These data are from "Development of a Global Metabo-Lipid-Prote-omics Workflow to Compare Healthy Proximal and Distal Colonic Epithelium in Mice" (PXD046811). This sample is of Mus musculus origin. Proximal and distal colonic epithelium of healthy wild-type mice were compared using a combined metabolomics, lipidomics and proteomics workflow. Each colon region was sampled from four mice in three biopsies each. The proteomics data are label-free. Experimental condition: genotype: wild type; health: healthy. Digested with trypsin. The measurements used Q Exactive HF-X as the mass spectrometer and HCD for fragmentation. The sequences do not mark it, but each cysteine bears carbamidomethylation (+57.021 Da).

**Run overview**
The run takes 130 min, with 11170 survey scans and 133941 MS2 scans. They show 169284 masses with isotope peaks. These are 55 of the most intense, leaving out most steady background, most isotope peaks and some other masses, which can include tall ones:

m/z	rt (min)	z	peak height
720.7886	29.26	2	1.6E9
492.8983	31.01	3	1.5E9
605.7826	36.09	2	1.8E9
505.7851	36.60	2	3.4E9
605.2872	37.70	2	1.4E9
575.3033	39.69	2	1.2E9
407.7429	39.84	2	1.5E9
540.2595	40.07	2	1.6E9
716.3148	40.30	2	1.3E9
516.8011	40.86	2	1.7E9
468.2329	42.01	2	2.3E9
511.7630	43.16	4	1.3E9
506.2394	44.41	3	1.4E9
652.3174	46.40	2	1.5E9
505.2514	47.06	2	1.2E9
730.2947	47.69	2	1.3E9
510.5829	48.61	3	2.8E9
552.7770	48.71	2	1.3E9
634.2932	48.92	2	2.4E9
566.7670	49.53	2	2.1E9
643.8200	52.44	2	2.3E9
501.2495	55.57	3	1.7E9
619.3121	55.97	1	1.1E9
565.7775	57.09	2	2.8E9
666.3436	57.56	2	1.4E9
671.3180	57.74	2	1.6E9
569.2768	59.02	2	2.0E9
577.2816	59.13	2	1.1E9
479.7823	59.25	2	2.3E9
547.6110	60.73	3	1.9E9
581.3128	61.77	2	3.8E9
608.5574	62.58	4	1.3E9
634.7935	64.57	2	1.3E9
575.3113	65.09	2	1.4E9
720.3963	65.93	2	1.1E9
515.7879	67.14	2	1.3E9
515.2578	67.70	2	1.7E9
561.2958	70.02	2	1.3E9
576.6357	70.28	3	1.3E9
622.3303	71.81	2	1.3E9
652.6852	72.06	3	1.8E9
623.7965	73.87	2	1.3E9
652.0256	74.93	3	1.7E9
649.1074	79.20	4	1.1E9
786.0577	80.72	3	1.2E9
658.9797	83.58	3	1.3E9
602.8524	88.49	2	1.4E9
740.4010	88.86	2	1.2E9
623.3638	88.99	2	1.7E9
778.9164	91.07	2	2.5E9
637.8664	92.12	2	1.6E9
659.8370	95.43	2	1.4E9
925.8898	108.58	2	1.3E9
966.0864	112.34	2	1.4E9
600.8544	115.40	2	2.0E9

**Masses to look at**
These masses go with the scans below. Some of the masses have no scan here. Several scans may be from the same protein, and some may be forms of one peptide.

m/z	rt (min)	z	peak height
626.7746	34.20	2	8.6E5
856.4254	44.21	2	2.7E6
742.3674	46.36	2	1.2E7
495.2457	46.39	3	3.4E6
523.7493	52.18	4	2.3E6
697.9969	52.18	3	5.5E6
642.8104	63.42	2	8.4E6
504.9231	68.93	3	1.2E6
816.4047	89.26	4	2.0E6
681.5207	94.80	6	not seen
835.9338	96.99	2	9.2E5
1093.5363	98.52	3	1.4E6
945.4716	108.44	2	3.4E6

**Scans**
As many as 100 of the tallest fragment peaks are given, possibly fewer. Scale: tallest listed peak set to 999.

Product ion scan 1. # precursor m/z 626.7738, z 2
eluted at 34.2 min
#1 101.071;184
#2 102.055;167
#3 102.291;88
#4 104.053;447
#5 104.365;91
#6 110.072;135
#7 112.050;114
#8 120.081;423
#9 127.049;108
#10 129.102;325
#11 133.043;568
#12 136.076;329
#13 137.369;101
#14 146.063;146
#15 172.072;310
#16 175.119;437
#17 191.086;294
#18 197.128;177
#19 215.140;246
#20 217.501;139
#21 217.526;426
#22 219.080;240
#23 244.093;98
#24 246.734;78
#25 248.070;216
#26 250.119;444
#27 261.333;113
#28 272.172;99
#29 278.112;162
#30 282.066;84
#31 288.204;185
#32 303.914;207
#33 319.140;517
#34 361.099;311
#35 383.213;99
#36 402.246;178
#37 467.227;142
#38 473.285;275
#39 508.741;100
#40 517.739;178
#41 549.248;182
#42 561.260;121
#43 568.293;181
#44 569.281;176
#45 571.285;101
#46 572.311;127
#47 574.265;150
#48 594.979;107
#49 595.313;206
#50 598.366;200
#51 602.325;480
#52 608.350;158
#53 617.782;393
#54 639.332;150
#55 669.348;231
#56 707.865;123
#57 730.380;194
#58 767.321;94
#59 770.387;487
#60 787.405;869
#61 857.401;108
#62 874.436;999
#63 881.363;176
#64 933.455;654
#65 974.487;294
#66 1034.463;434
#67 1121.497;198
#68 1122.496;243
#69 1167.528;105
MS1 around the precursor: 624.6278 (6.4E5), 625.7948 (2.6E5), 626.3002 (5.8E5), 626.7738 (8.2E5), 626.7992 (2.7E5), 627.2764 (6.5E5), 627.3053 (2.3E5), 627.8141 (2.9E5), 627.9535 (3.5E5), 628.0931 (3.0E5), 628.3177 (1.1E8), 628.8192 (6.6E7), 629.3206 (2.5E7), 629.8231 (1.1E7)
Peak identities: 175.119 = y1 +R, 288.204 = y2 +L, 402.246 = y3 +N, 473.285 = y4 +A, 602.325 = y5 +E, 730.380 = y6 +Q, 787.405 = y7 +G, 874.436 = y8 +S, 1034.463 = y9 +C, 517.739 = y9^2+, 1121.497 = y10 +S, 561.260 = y10^2+, 219.080 = b2 +MS, 770.387 = y7-17, 857.401 = y8-17, 508.741 = y9-18^2+, 361.099 = b3-18, 191.086 = a2, 101.071 = Q immonium, 102.055 = E immonium, 104.053 = M immonium, 133.043 = C(cam) immonium, 1122.496 = y10 isotope
Proposed peptide: MSCSGQEANLR, near certain
Protein: CD5 antigen-like (Cd5l, Q9QWK4)
Probable co-eluting peptide: NGFYTTNAHAR (2+, m/z 626.30): 172.072 = b2, 319.140 = b3, 383.213 = y3, 568.293 = y5, 669.348 = y6, 933.455 = y8

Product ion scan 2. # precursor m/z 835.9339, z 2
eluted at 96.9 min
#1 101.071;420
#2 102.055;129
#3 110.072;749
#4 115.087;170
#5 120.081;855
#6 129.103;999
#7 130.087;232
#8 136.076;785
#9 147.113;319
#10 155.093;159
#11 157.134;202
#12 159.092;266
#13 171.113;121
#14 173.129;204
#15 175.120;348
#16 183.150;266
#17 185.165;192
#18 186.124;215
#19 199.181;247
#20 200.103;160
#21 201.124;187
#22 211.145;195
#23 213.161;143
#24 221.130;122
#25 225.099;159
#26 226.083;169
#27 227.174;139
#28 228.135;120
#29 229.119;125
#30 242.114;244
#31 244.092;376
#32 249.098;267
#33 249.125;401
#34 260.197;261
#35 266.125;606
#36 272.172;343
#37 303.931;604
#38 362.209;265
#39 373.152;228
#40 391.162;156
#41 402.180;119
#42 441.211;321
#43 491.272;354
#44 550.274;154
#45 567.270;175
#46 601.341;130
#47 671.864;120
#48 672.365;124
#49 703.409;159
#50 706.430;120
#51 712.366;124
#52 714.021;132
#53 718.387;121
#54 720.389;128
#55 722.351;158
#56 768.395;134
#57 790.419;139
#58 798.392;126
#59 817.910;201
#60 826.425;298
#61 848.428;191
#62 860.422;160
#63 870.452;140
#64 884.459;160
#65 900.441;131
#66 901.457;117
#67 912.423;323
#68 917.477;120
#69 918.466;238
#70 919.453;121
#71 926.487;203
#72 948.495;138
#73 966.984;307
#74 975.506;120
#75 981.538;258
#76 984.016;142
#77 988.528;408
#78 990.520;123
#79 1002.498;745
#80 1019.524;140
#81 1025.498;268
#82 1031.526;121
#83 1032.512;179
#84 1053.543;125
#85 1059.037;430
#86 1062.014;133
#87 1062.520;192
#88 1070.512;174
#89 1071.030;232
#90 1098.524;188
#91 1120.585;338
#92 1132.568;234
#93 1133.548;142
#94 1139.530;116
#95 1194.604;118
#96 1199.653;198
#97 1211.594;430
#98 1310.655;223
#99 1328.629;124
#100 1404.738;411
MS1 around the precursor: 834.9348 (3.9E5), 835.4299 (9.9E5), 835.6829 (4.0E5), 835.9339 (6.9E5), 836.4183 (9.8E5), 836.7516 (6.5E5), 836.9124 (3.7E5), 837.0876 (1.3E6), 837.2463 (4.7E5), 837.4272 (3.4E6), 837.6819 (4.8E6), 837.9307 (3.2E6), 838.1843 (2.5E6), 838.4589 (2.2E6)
Peak identities: 175.120 = y1 +R, 720.389 = y6, 948.495 = y8 +EV, 1019.524 = y9 +A, 1120.585 = y10 +T, 1404.738 = y13 +GNI, 266.125 = b2 +HQ, 550.274 = b5 +GNI, 722.351 = b7 +TA, 1002.498 = y9-17, 249.098 = b2-17, 826.425 = p-18^2+, 101.071 = Q immonium, 102.055 = E immonium, 110.072 = H immonium
Proposed peptide: HQGNITAEVMMGILR as its M+1 isotope, likely
Protein: Secernin-2 (Scrn2, Q8VCA8), if the peptide is right

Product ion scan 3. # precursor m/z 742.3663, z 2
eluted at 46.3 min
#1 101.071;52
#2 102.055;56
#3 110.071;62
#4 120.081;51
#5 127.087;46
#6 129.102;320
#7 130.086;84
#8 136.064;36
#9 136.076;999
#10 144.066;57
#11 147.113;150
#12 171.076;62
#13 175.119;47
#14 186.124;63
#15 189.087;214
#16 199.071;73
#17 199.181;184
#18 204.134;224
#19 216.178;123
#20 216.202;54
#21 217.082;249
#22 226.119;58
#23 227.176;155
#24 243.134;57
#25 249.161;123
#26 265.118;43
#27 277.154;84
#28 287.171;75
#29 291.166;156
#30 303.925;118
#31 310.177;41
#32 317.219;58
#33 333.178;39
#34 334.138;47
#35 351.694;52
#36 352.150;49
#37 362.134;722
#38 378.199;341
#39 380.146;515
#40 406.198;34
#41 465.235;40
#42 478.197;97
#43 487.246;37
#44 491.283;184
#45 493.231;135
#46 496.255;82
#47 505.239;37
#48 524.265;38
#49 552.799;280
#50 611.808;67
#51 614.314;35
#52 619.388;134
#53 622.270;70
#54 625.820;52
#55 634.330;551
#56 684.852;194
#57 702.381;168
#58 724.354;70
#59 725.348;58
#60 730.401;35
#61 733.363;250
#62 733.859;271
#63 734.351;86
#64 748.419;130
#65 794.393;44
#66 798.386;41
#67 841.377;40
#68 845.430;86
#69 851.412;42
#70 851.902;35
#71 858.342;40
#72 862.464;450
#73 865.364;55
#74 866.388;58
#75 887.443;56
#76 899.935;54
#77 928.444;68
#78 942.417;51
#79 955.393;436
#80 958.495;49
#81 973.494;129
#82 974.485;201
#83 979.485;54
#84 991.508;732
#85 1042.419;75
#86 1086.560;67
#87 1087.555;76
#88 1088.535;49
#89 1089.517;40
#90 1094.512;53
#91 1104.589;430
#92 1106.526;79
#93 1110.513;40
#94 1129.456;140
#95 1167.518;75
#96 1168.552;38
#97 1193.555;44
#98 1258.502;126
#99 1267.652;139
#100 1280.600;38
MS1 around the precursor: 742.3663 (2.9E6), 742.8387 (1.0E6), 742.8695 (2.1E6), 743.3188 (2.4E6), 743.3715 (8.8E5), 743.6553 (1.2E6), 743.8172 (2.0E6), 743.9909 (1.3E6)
Peak identities: 147.113 = y1 +K, 204.134 = y2 +G, 291.166 = y3 +S, 378.199 = y4 +S, 491.283 = y5 +L, 748.419 = y7 +EK, 862.464 = y8 +N, 991.508 = y9 +E, 496.255 = y9^2+, 1104.589 = y10 +L, 552.799 = y10^2+, 1267.652 = y11 +Y, 634.330 = y11^2+, 684.852 = y12^2+ +T, 217.082 = b2 +DT, 380.146 = b3 +Y, 493.231 = b4 +L, 622.270 = b5 +E, 865.364 = b7 +NE, 1106.526 = b9 +KL, 1280.600 = b11 +SS, 129.102 = y1-18, 130.086 = y1-17, 186.124 = y2-18, 730.401 = y7-18, 845.430 = y8-17, 973.494 = y9-18, 974.485 = y9-17, 487.246 = y9-18^2+, 1087.555 = y10-17, 625.820 = y11-17^2+, 199.071 = b2-18, 362.134 = b3-18, 1088.535 = b9-18, 1089.517 = b9-17, 189.087 = a2, 352.150 = a3, 465.235 = a4, 733.363 = p-18^2+, 733.859 = p-17^2+, 243.134 = int(LE), 249.161 = int(YL-28), 265.118 = int(TY), 277.154 = int(YL), 406.198 = int(YLE), 102.055 = E immonium, 136.076 = Y immonium
Proposed peptide: DTYLENEKLSSGK, near certain
Protein: Dolichyl-diphosphooligosaccharide--protein glycosyltransferase subunit 1 (Rpn1, Q91YQ5)

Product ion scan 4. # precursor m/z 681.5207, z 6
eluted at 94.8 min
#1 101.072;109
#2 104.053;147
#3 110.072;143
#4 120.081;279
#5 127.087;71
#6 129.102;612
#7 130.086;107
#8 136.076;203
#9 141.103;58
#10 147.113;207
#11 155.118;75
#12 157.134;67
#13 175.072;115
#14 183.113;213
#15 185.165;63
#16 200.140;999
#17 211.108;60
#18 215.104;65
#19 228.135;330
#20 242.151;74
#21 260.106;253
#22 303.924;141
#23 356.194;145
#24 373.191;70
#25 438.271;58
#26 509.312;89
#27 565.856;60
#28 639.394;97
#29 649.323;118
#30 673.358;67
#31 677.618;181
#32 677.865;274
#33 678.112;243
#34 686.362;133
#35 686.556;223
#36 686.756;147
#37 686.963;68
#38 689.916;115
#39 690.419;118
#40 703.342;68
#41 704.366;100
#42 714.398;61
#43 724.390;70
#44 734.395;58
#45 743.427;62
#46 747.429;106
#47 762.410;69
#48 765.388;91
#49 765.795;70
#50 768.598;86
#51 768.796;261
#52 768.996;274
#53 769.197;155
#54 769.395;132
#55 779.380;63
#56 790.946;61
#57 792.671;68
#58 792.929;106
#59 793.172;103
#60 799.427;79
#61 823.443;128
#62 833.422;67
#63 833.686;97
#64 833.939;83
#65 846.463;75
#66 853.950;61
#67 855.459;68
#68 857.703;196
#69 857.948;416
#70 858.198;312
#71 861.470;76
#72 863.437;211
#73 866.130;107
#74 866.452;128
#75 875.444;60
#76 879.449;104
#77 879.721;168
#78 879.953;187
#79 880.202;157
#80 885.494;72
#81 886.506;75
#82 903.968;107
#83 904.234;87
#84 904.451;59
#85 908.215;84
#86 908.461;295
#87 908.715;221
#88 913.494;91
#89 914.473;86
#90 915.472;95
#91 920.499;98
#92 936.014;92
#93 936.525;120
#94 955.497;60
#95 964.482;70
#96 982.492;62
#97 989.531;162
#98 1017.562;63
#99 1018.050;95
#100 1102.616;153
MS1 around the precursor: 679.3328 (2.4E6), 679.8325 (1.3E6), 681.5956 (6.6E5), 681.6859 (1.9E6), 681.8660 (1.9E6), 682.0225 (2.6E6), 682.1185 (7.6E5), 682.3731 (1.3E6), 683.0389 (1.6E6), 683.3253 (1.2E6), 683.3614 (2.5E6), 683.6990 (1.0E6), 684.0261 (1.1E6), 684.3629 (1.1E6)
Peak identities: 147.113 = y1 +K, 438.271 = y3 +YK, 509.312 = y4 +A, 565.856 = y10^2+, 639.394 = y11^2+ +F, 689.916 = y12^2+ +T, 747.429 = y13^2+ +D, 885.494 = y15^2+ +YL, 936.014 = y16^2+ +T, 1017.562 = y17^2+ +Y, 724.390 = y18^3+ +H, 228.135 = b2 +NI, 356.194 = b3 +Q, 129.102 = y1-18, 130.086 = y1-17, 211.108 = b2-17, 200.140 = a2, 101.072 = Q immonium, 110.072 = H immonium, 120.081 = F immonium, 136.076 = Y immonium, 690.419 = y12^2+ isotope
Proposed peptide: NIQVDSPYDISRAPDELHYTYLDTFGRPVIVAYKK, very likely
Protein: Dolichyl-diphosphooligosaccharide--protein glycosyltransferase subunit 1 (Rpn1, Q91YQ5)

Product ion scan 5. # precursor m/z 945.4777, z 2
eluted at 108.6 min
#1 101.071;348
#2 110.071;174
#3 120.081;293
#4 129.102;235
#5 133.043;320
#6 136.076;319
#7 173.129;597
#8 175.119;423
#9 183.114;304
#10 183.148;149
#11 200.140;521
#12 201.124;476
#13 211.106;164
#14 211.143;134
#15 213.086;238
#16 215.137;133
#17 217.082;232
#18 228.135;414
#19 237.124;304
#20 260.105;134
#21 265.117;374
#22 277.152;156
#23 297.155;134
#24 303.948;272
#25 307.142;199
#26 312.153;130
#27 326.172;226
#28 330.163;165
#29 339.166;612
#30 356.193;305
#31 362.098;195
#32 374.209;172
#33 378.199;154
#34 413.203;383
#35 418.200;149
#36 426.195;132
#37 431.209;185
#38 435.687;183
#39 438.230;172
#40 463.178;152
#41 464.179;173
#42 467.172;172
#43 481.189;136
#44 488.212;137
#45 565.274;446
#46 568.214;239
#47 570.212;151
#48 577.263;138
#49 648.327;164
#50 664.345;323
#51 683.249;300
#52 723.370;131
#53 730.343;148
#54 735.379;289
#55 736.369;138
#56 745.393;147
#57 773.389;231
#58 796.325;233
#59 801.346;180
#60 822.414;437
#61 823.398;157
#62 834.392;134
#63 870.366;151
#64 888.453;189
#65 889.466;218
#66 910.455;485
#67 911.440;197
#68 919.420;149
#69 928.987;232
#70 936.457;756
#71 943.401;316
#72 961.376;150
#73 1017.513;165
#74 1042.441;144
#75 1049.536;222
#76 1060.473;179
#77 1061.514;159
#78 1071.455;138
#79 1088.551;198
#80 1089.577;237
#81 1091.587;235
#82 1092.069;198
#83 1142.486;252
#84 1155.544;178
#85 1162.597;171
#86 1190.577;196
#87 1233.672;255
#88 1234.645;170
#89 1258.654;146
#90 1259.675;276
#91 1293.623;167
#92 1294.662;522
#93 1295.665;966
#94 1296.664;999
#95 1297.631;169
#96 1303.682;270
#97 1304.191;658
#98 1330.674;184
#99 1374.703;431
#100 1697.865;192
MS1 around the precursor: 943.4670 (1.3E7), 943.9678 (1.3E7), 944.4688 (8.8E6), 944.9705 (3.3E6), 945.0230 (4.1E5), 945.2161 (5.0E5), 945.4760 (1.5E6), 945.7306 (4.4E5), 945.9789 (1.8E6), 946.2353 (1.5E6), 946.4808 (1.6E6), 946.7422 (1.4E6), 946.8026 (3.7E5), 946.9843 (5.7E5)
Peak identities: 175.119 = y1 +R, 745.393 = y6, 889.466 = y8 +GS, 1190.577 = y11 +ETA, 1303.682 = y12 +L, 488.212 = b4, 1258.654 = b12, 213.086 = b2-18, 936.457 = p-18^2+
Proposed peptide: TEAWVLETAGSLWAAQ[+0.9840]R, long shot
Protein: Secernin-2 (Scrn2, Q8VCA8), if the peptide is right

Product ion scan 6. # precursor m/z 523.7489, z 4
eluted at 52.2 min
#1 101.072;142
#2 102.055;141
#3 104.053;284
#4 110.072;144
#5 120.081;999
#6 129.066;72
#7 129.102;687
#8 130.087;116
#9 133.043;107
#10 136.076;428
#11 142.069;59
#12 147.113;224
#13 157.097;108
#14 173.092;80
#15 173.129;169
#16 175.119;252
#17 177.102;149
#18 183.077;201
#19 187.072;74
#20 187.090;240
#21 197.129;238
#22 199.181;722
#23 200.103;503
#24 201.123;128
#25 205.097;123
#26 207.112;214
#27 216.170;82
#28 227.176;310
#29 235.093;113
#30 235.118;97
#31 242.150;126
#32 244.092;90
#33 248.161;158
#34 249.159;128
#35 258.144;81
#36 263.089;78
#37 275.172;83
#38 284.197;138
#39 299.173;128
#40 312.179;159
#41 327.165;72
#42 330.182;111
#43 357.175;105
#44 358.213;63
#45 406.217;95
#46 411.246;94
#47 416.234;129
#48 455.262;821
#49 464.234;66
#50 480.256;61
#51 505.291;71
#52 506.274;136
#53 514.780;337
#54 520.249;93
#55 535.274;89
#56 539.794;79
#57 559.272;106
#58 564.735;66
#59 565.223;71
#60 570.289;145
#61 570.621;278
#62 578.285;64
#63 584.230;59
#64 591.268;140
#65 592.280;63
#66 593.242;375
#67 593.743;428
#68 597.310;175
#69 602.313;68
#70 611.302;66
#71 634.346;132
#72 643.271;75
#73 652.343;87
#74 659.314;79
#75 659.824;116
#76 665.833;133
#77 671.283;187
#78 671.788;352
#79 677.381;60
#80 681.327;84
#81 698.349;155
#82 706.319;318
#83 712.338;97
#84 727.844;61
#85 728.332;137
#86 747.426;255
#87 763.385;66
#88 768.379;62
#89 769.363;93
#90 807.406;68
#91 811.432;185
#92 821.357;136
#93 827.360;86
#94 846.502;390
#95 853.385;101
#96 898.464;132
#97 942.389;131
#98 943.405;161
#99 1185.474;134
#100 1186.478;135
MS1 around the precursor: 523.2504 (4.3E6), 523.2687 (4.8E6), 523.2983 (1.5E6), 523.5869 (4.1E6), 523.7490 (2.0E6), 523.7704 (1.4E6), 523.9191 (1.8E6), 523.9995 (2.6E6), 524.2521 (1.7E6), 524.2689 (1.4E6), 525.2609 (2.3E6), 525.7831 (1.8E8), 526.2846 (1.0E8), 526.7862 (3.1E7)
Peak identities: 147.113 = y1 +K, 275.172 = y2 +Q, 406.217 = y3 +M, 520.249 = y4 +N, 706.319 = y6 +GE, 853.385 = y7 +F, 592.280 = y10^2+ +TQT, 578.285 = y15^3+, 263.089 = b2 +MM, 129.102 = y1-18, 130.087 = y1-17, 258.144 = y2-17, 611.302 = b11-18^2+, 235.093 = a2, 101.072 = Q immonium, 102.055 = E immonium, 104.053 = M immonium, 110.072 = H immonium, 120.081 = F immonium
Proposed peptide: MMPHANKVTQTFGENMQK, near certain
Protein: Apolipoprotein A-IV (Apoa4, P06728)
Probable co-eluting peptide: ILGVGGEDDDGEVHR (3+, m/z 523.25): 175.119 = y1, 227.176 = b2, 284.197 = b3, 312.179 = y2, 411.246 = y3, 597.310 = y5, 712.338 = y6, 827.360 = y7, 942.389 = y8, 1185.474 = y11

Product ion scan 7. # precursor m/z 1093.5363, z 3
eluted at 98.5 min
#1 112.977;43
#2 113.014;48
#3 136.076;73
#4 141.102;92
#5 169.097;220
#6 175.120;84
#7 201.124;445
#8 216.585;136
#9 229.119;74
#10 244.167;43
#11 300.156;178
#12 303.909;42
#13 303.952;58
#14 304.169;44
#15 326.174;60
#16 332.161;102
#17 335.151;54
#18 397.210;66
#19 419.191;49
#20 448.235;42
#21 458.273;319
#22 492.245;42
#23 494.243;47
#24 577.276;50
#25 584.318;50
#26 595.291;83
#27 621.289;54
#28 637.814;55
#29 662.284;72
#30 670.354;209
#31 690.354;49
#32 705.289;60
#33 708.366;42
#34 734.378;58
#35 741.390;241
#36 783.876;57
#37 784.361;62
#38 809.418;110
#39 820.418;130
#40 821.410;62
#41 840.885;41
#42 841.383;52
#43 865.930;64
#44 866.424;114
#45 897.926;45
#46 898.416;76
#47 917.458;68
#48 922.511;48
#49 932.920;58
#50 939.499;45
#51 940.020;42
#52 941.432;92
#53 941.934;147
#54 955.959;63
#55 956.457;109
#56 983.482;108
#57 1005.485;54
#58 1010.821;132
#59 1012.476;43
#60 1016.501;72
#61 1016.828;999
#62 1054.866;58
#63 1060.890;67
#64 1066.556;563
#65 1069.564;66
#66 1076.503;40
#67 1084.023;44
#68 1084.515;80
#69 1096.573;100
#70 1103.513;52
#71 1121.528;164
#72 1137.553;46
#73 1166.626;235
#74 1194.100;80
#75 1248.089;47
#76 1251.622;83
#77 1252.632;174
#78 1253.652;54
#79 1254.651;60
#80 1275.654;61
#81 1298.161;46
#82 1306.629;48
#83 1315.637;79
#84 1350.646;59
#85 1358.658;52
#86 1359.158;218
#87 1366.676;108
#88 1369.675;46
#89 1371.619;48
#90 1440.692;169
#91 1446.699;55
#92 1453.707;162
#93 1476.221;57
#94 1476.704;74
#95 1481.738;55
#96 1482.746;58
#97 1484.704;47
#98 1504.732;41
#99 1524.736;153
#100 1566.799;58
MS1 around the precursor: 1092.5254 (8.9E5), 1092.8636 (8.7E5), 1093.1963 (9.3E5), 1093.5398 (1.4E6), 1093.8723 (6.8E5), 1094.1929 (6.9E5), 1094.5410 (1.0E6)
Peak identities: 175.120 = y1 +R, 494.243 = y4 +SMT, 595.291 = y5 +T, 708.366 = y6 +I, 809.418 = y7 +T, 922.511 = y8 +L, 1069.564 = y9 +F, 1166.626 = y10 +P, 1253.652 = y11 +S, 1482.746 = y13 +NN[+0.9840], 956.457 = y16^2+ +HYE, 1194.100 = y20^2+, 1251.622 = y21^2+ +D, 1315.637 = y22^2+ +Q, 1359.158 = y23^2+ +S, 1440.692 = y24^2+ +Y, 1476.221 = y25^2+ +A, 1524.736 = y26^2+ +P, 1016.828 = y26^3+, 229.119 = b2 +DI, 326.174 = b3 +P, 397.210 = b4 +A, 897.926 = b15^2+, 1012.476 = b17^2+ +NN[+0.9840], 577.276 = y5-18, 690.354 = y6-18, 1306.629 = y22-18^2+, 1350.646 = y23-17^2+, 201.124 = a2, 332.161 = int(PAY), 492.245 = int(DTFK), 662.284 = int(PAYSQD), 136.076 = Y immonium, 1254.651 = y11 isotope
Proposed peptide: DIPAYSQDTFKVHYENN[+0.9840]SPFLTITSMTR as its M+2 isotope, toss-up; alternatively DIPAYSQDTFKVHYEN[+0.9840]NSPFLTITSMTR as its M+2 isotope, long shot; alternatively DIPAYSQ[+0.9840]DTFKVHYENNSPFLTITSMTR as its M+2 isotope, long shot
Protein: Dolichyl-diphosphooligosaccharide--protein glycosyltransferase subunit 1 (Rpn1, Q91YQ5)

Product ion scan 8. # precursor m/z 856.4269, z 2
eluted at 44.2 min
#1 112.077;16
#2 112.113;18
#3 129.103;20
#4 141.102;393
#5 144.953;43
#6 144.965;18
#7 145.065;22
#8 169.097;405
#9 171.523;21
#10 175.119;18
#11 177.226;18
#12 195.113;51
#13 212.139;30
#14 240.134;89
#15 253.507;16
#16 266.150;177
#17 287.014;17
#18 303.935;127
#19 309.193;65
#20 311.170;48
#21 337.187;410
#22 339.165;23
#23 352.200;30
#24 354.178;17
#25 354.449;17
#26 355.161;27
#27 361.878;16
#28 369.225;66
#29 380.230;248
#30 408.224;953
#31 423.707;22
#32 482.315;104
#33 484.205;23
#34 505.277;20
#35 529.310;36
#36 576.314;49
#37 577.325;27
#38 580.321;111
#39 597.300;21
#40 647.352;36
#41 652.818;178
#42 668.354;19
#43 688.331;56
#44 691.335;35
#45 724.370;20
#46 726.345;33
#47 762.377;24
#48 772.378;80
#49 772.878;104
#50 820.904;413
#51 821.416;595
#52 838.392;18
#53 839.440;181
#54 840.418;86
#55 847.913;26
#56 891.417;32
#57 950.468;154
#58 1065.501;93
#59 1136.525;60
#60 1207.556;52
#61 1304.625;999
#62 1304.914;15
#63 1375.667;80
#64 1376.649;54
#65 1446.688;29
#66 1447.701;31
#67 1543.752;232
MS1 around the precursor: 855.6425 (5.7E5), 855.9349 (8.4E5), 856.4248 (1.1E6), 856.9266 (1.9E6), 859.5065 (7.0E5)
Peak identities: 175.119 = y1 +R, 369.225 = y3 +PP, 580.321 = y6 +PGG, 724.370 = y8 +GS, 950.468 = y10 +EP, 1065.501 = y11 +D, 1136.525 = y12 +A, 1304.625 = y14 +PA, 652.818 = y14^2+, 1375.667 = y15 +A, 688.331 = y15^2+, 1446.688 = y16 +A, 1543.752 = y17 +P, 772.378 = y17^2+, 820.904 = y18^2+ +P, 169.097 = b2 +AP, 266.150 = b3 +P, 337.187 = b4 +A, 408.224 = b5 +A, 505.277 = b6 +P, 576.314 = b7 +A, 647.352 = b8 +A, 762.377 = b9 +D, 891.417 = b10 +E, 352.200 = y3-17, 141.102 = a2, 309.193 = a4, 380.230 = a5, 847.913 = p-17^2+, 195.113 = int(PP), 240.134 = int(PAA), 311.170 = int(AAPA), 339.165 = int(PGSP), 355.161 = int(PAAD), 484.205 = int(PAADE), 772.878 = y17^2+ isotope, 1447.701 = y16 isotope
Proposed peptide: APPAAPAADEPGSPGGPPR, near certain
Protein: Isoform 2 of NHS-like protein 3 (Nhsl3, A2A7S8-2)

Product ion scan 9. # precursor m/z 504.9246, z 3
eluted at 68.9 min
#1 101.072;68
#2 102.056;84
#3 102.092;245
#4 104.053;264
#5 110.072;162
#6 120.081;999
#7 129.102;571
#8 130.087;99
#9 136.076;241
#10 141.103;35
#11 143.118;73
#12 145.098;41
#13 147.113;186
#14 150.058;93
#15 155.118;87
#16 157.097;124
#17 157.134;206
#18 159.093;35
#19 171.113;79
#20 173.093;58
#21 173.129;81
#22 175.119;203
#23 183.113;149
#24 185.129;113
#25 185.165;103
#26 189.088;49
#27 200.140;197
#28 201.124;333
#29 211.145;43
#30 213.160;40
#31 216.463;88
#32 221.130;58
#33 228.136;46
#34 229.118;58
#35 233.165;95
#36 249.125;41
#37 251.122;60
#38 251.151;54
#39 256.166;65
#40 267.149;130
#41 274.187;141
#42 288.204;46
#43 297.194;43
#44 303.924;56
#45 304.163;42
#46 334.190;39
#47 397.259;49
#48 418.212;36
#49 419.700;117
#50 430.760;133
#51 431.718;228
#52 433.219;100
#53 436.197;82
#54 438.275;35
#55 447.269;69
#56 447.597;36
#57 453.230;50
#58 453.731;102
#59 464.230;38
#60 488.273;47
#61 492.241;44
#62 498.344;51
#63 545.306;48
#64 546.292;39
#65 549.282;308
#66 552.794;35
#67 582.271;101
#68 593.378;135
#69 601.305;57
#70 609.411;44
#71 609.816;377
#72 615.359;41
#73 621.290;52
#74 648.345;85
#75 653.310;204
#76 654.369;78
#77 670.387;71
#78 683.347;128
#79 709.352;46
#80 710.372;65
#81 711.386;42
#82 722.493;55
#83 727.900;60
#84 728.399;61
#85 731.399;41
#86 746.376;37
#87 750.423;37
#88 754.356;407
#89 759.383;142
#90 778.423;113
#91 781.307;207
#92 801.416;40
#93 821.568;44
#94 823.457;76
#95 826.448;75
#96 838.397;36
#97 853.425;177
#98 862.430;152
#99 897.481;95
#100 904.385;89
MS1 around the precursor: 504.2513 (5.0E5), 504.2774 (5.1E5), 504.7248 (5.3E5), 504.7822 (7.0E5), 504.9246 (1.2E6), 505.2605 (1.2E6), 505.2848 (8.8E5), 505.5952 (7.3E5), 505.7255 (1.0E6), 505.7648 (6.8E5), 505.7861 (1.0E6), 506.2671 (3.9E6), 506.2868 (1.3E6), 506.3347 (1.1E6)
Peak identities: 175.119 = y1 +R, 430.760 = y7^2+, 488.273 = y8^2+ +D, 552.794 = y9^2+ +E, 609.816 = y10^2+ +N, 683.347 = y11^2+ +F, 418.212 = y3-17, 601.305 = y10-17^2+, 267.149 = a2, 102.056 = E immonium, 120.081 = F immonium, 136.076 = Y immonium
Proposed peptide: FFNEDGVIRPYR, very likely
Protein: Intermembrane lipid transfer protein VPS13A (Vps13a, Q5H8C4)

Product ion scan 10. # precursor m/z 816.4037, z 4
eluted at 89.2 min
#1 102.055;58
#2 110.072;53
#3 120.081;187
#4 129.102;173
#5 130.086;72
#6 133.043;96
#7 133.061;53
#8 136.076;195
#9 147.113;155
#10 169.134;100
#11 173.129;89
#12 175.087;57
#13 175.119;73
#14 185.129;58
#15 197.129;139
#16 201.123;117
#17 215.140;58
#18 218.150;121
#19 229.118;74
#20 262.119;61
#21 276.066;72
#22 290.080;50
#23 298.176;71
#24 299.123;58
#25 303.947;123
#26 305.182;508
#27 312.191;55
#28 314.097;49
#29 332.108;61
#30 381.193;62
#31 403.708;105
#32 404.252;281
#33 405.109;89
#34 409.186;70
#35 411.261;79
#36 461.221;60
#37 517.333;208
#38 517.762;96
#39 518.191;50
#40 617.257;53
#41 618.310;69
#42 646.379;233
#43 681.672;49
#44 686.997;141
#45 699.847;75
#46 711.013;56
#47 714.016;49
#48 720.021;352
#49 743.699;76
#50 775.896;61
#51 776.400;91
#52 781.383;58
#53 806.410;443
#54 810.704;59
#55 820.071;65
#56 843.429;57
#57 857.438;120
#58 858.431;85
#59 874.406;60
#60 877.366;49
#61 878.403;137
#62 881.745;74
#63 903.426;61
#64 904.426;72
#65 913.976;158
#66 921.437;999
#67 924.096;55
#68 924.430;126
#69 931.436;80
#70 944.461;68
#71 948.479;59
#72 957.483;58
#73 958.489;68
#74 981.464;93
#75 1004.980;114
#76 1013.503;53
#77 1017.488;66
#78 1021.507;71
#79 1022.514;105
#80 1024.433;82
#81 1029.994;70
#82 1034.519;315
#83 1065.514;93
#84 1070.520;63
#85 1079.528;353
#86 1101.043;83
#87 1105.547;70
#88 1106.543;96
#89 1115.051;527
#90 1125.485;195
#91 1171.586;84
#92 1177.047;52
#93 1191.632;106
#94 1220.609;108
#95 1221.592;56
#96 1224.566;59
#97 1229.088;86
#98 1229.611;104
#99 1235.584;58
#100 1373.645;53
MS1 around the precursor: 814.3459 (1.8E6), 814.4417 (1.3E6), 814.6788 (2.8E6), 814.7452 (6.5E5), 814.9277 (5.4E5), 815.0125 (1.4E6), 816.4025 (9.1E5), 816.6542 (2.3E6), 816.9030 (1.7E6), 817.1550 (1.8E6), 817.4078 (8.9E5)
Peak identities: 147.113 = y1 +K, 218.150 = y2 +A, 305.182 = y3 +S, 404.252 = y4 +V, 517.333 = y5 +I, 646.379 = y6 +E, 806.410 = y7 +C, 403.708 = y7^2+, 921.437 = y8 +D, 461.221 = y8^2+, 1034.519 = y9 +L, 517.762 = y9^2+, 1105.547 = y10 +A, 197.129 = b2 +VP, 298.176 = b3 +T, 411.261 = b4 +I, 775.896 = b14^2+, 857.438 = b15^2+ +Y, 913.976 = b16^2+ +L, 957.483 = b17^2+ +S, 681.672 = b18^3+ +E, 1079.528 = b19^2+ +D, 720.021 = b19^3+, 1115.051 = b20^2+ +A, 743.699 = b20^3+, 1171.586 = b21^2+ +L, 1229.088 = b22^2+ +D, 1373.645 = b24^2+ +CE, 129.102 = y1-18, 130.086 = y1-17, 201.123 = y2-17, 903.426 = y8-18, 1017.488 = y9-17, 948.479 = b17-18^2+, 1013.503 = b18-17^2+, 1070.520 = b19-18^2+, 1106.543 = b20-17^2+, 169.134 = a2, 185.129 = int(AL), 215.140 = int(TI), 229.118 = int(LD), 276.066 = int(DC), 290.080 = int(CE), 312.191 = int(PTI), 314.097 = int(SED-18), 332.108 = int(SED), 405.109 = int(DCE), 518.191 = int(LDCE), 102.055 = E immonium, 110.072 = H immonium, 133.043 = C(cam) immonium, 136.076 = Y immonium, 776.400 = b14^2+ isotope
Proposed peptide: VPTISINKTEGCHLYLSEDALDCEIVSAK, near certain
Protein: Adenylyl cyclase-associated protein 2 (Cap2, Q9CYT6)

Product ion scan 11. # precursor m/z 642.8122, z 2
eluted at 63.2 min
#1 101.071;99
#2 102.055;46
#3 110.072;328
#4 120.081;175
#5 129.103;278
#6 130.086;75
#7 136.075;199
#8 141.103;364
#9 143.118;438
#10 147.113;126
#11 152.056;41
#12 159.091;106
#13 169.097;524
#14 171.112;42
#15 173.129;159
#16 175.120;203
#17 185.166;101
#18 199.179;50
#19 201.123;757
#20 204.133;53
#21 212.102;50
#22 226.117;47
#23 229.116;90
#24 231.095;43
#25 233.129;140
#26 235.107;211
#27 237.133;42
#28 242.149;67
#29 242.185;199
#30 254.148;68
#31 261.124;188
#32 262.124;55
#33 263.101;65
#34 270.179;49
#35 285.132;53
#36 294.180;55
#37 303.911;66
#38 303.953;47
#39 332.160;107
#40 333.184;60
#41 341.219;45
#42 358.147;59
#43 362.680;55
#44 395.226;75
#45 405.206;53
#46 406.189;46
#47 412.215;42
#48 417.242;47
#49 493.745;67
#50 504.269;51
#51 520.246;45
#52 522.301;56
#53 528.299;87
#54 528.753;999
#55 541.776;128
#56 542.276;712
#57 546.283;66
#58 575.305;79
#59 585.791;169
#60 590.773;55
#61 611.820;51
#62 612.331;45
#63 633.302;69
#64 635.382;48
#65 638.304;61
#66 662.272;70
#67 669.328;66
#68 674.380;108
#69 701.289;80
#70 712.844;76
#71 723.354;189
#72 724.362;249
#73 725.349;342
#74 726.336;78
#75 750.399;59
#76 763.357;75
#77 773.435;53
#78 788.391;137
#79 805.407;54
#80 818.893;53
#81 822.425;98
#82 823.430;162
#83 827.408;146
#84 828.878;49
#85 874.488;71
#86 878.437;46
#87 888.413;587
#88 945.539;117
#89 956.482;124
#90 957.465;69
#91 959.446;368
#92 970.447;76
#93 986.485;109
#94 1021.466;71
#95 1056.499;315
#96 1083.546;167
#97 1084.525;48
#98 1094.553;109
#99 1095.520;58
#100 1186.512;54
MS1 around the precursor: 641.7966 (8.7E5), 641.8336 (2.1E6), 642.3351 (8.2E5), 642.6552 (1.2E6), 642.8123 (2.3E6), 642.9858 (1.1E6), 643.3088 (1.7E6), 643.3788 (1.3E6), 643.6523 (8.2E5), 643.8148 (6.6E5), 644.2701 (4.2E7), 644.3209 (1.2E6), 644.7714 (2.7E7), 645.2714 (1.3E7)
Peak identities: 147.113 = y1 +K, 294.180 = y2 +F, 395.226 = y3 +T, 638.304 = y5 +QD, 725.349 = y6 +S, 888.413 = y7 +Y, 959.446 = y8 +A, 1056.499 = y9 +P, 528.753 = y9^2+, 229.116 = b2 +DI, 129.103 = y1-18, 130.086 = y1-17, 520.246 = y9-17^2+, 201.123 = a2, 332.160 = int(PAY), 101.071 = Q immonium, 120.081 = F immonium, 136.075 = Y immonium
Proposed peptide: DIPAYSQDTFK, near certain
Protein: Dolichyl-diphosphooligosaccharide--protein glycosyltransferase subunit 1 (Rpn1, Q91YQ5)
Probable co-eluting peptide: VLQATVVAVGSGGK (2+, m/z 643.38): 204.133 = y2, 341.219 = b3, 405.206 = y5, 674.380 = y8, 945.539 = y11

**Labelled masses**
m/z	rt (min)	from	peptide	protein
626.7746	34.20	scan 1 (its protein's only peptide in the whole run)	MSCSGQEANLR	Cd5l (rests on one peptide)
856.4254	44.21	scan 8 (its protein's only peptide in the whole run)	APPAAPAADEPGSPGGPPR	Nhsl3 (rests on one peptide)
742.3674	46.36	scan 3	DTYLENEKLSSGK	Rpn1
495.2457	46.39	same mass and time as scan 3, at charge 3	DTYLENEKLSSGK	Rpn1
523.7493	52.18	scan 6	MMPHANKVTQTFGENMQK	Apoa4
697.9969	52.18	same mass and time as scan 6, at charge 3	MMPHANKVTQTFGENMQK	Apoa4
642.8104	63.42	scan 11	DIPAYSQDTFK	Rpn1
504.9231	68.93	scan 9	FFNEDGVIRPYR	Vps13a
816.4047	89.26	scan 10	VPTISINKTEGCHLYLSEDALDCEIVSAK	Cap2
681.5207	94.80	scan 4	NIQVDSPYDISRAPDELHYTYLDTFGRPVIVAYKK	Rpn1
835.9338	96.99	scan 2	HQGNITAEVMMGILR as its M+1 isotope (uncertain)	Scrn2, if the peptide is right
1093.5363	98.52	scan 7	DIPAYSQDTFKVHYENN[+0.9840]SPFLTITSMTR as its M+2 isotope (uncertain)	Rpn1
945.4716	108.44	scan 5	TEAWVLETAGSLWAAQ[+0.9840]R (only a guess)	Scrn2, if the peptide is right

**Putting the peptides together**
- Scans 3, 4, 7 and 11: 4 peptides of Dolichyl-diphosphooligosaccharide--protein glycosyltransferase subunit 1 (Rpn1, Q91YQ5). These scans cover residues 206-233, 381-415 and 581-593 of its 608 residues.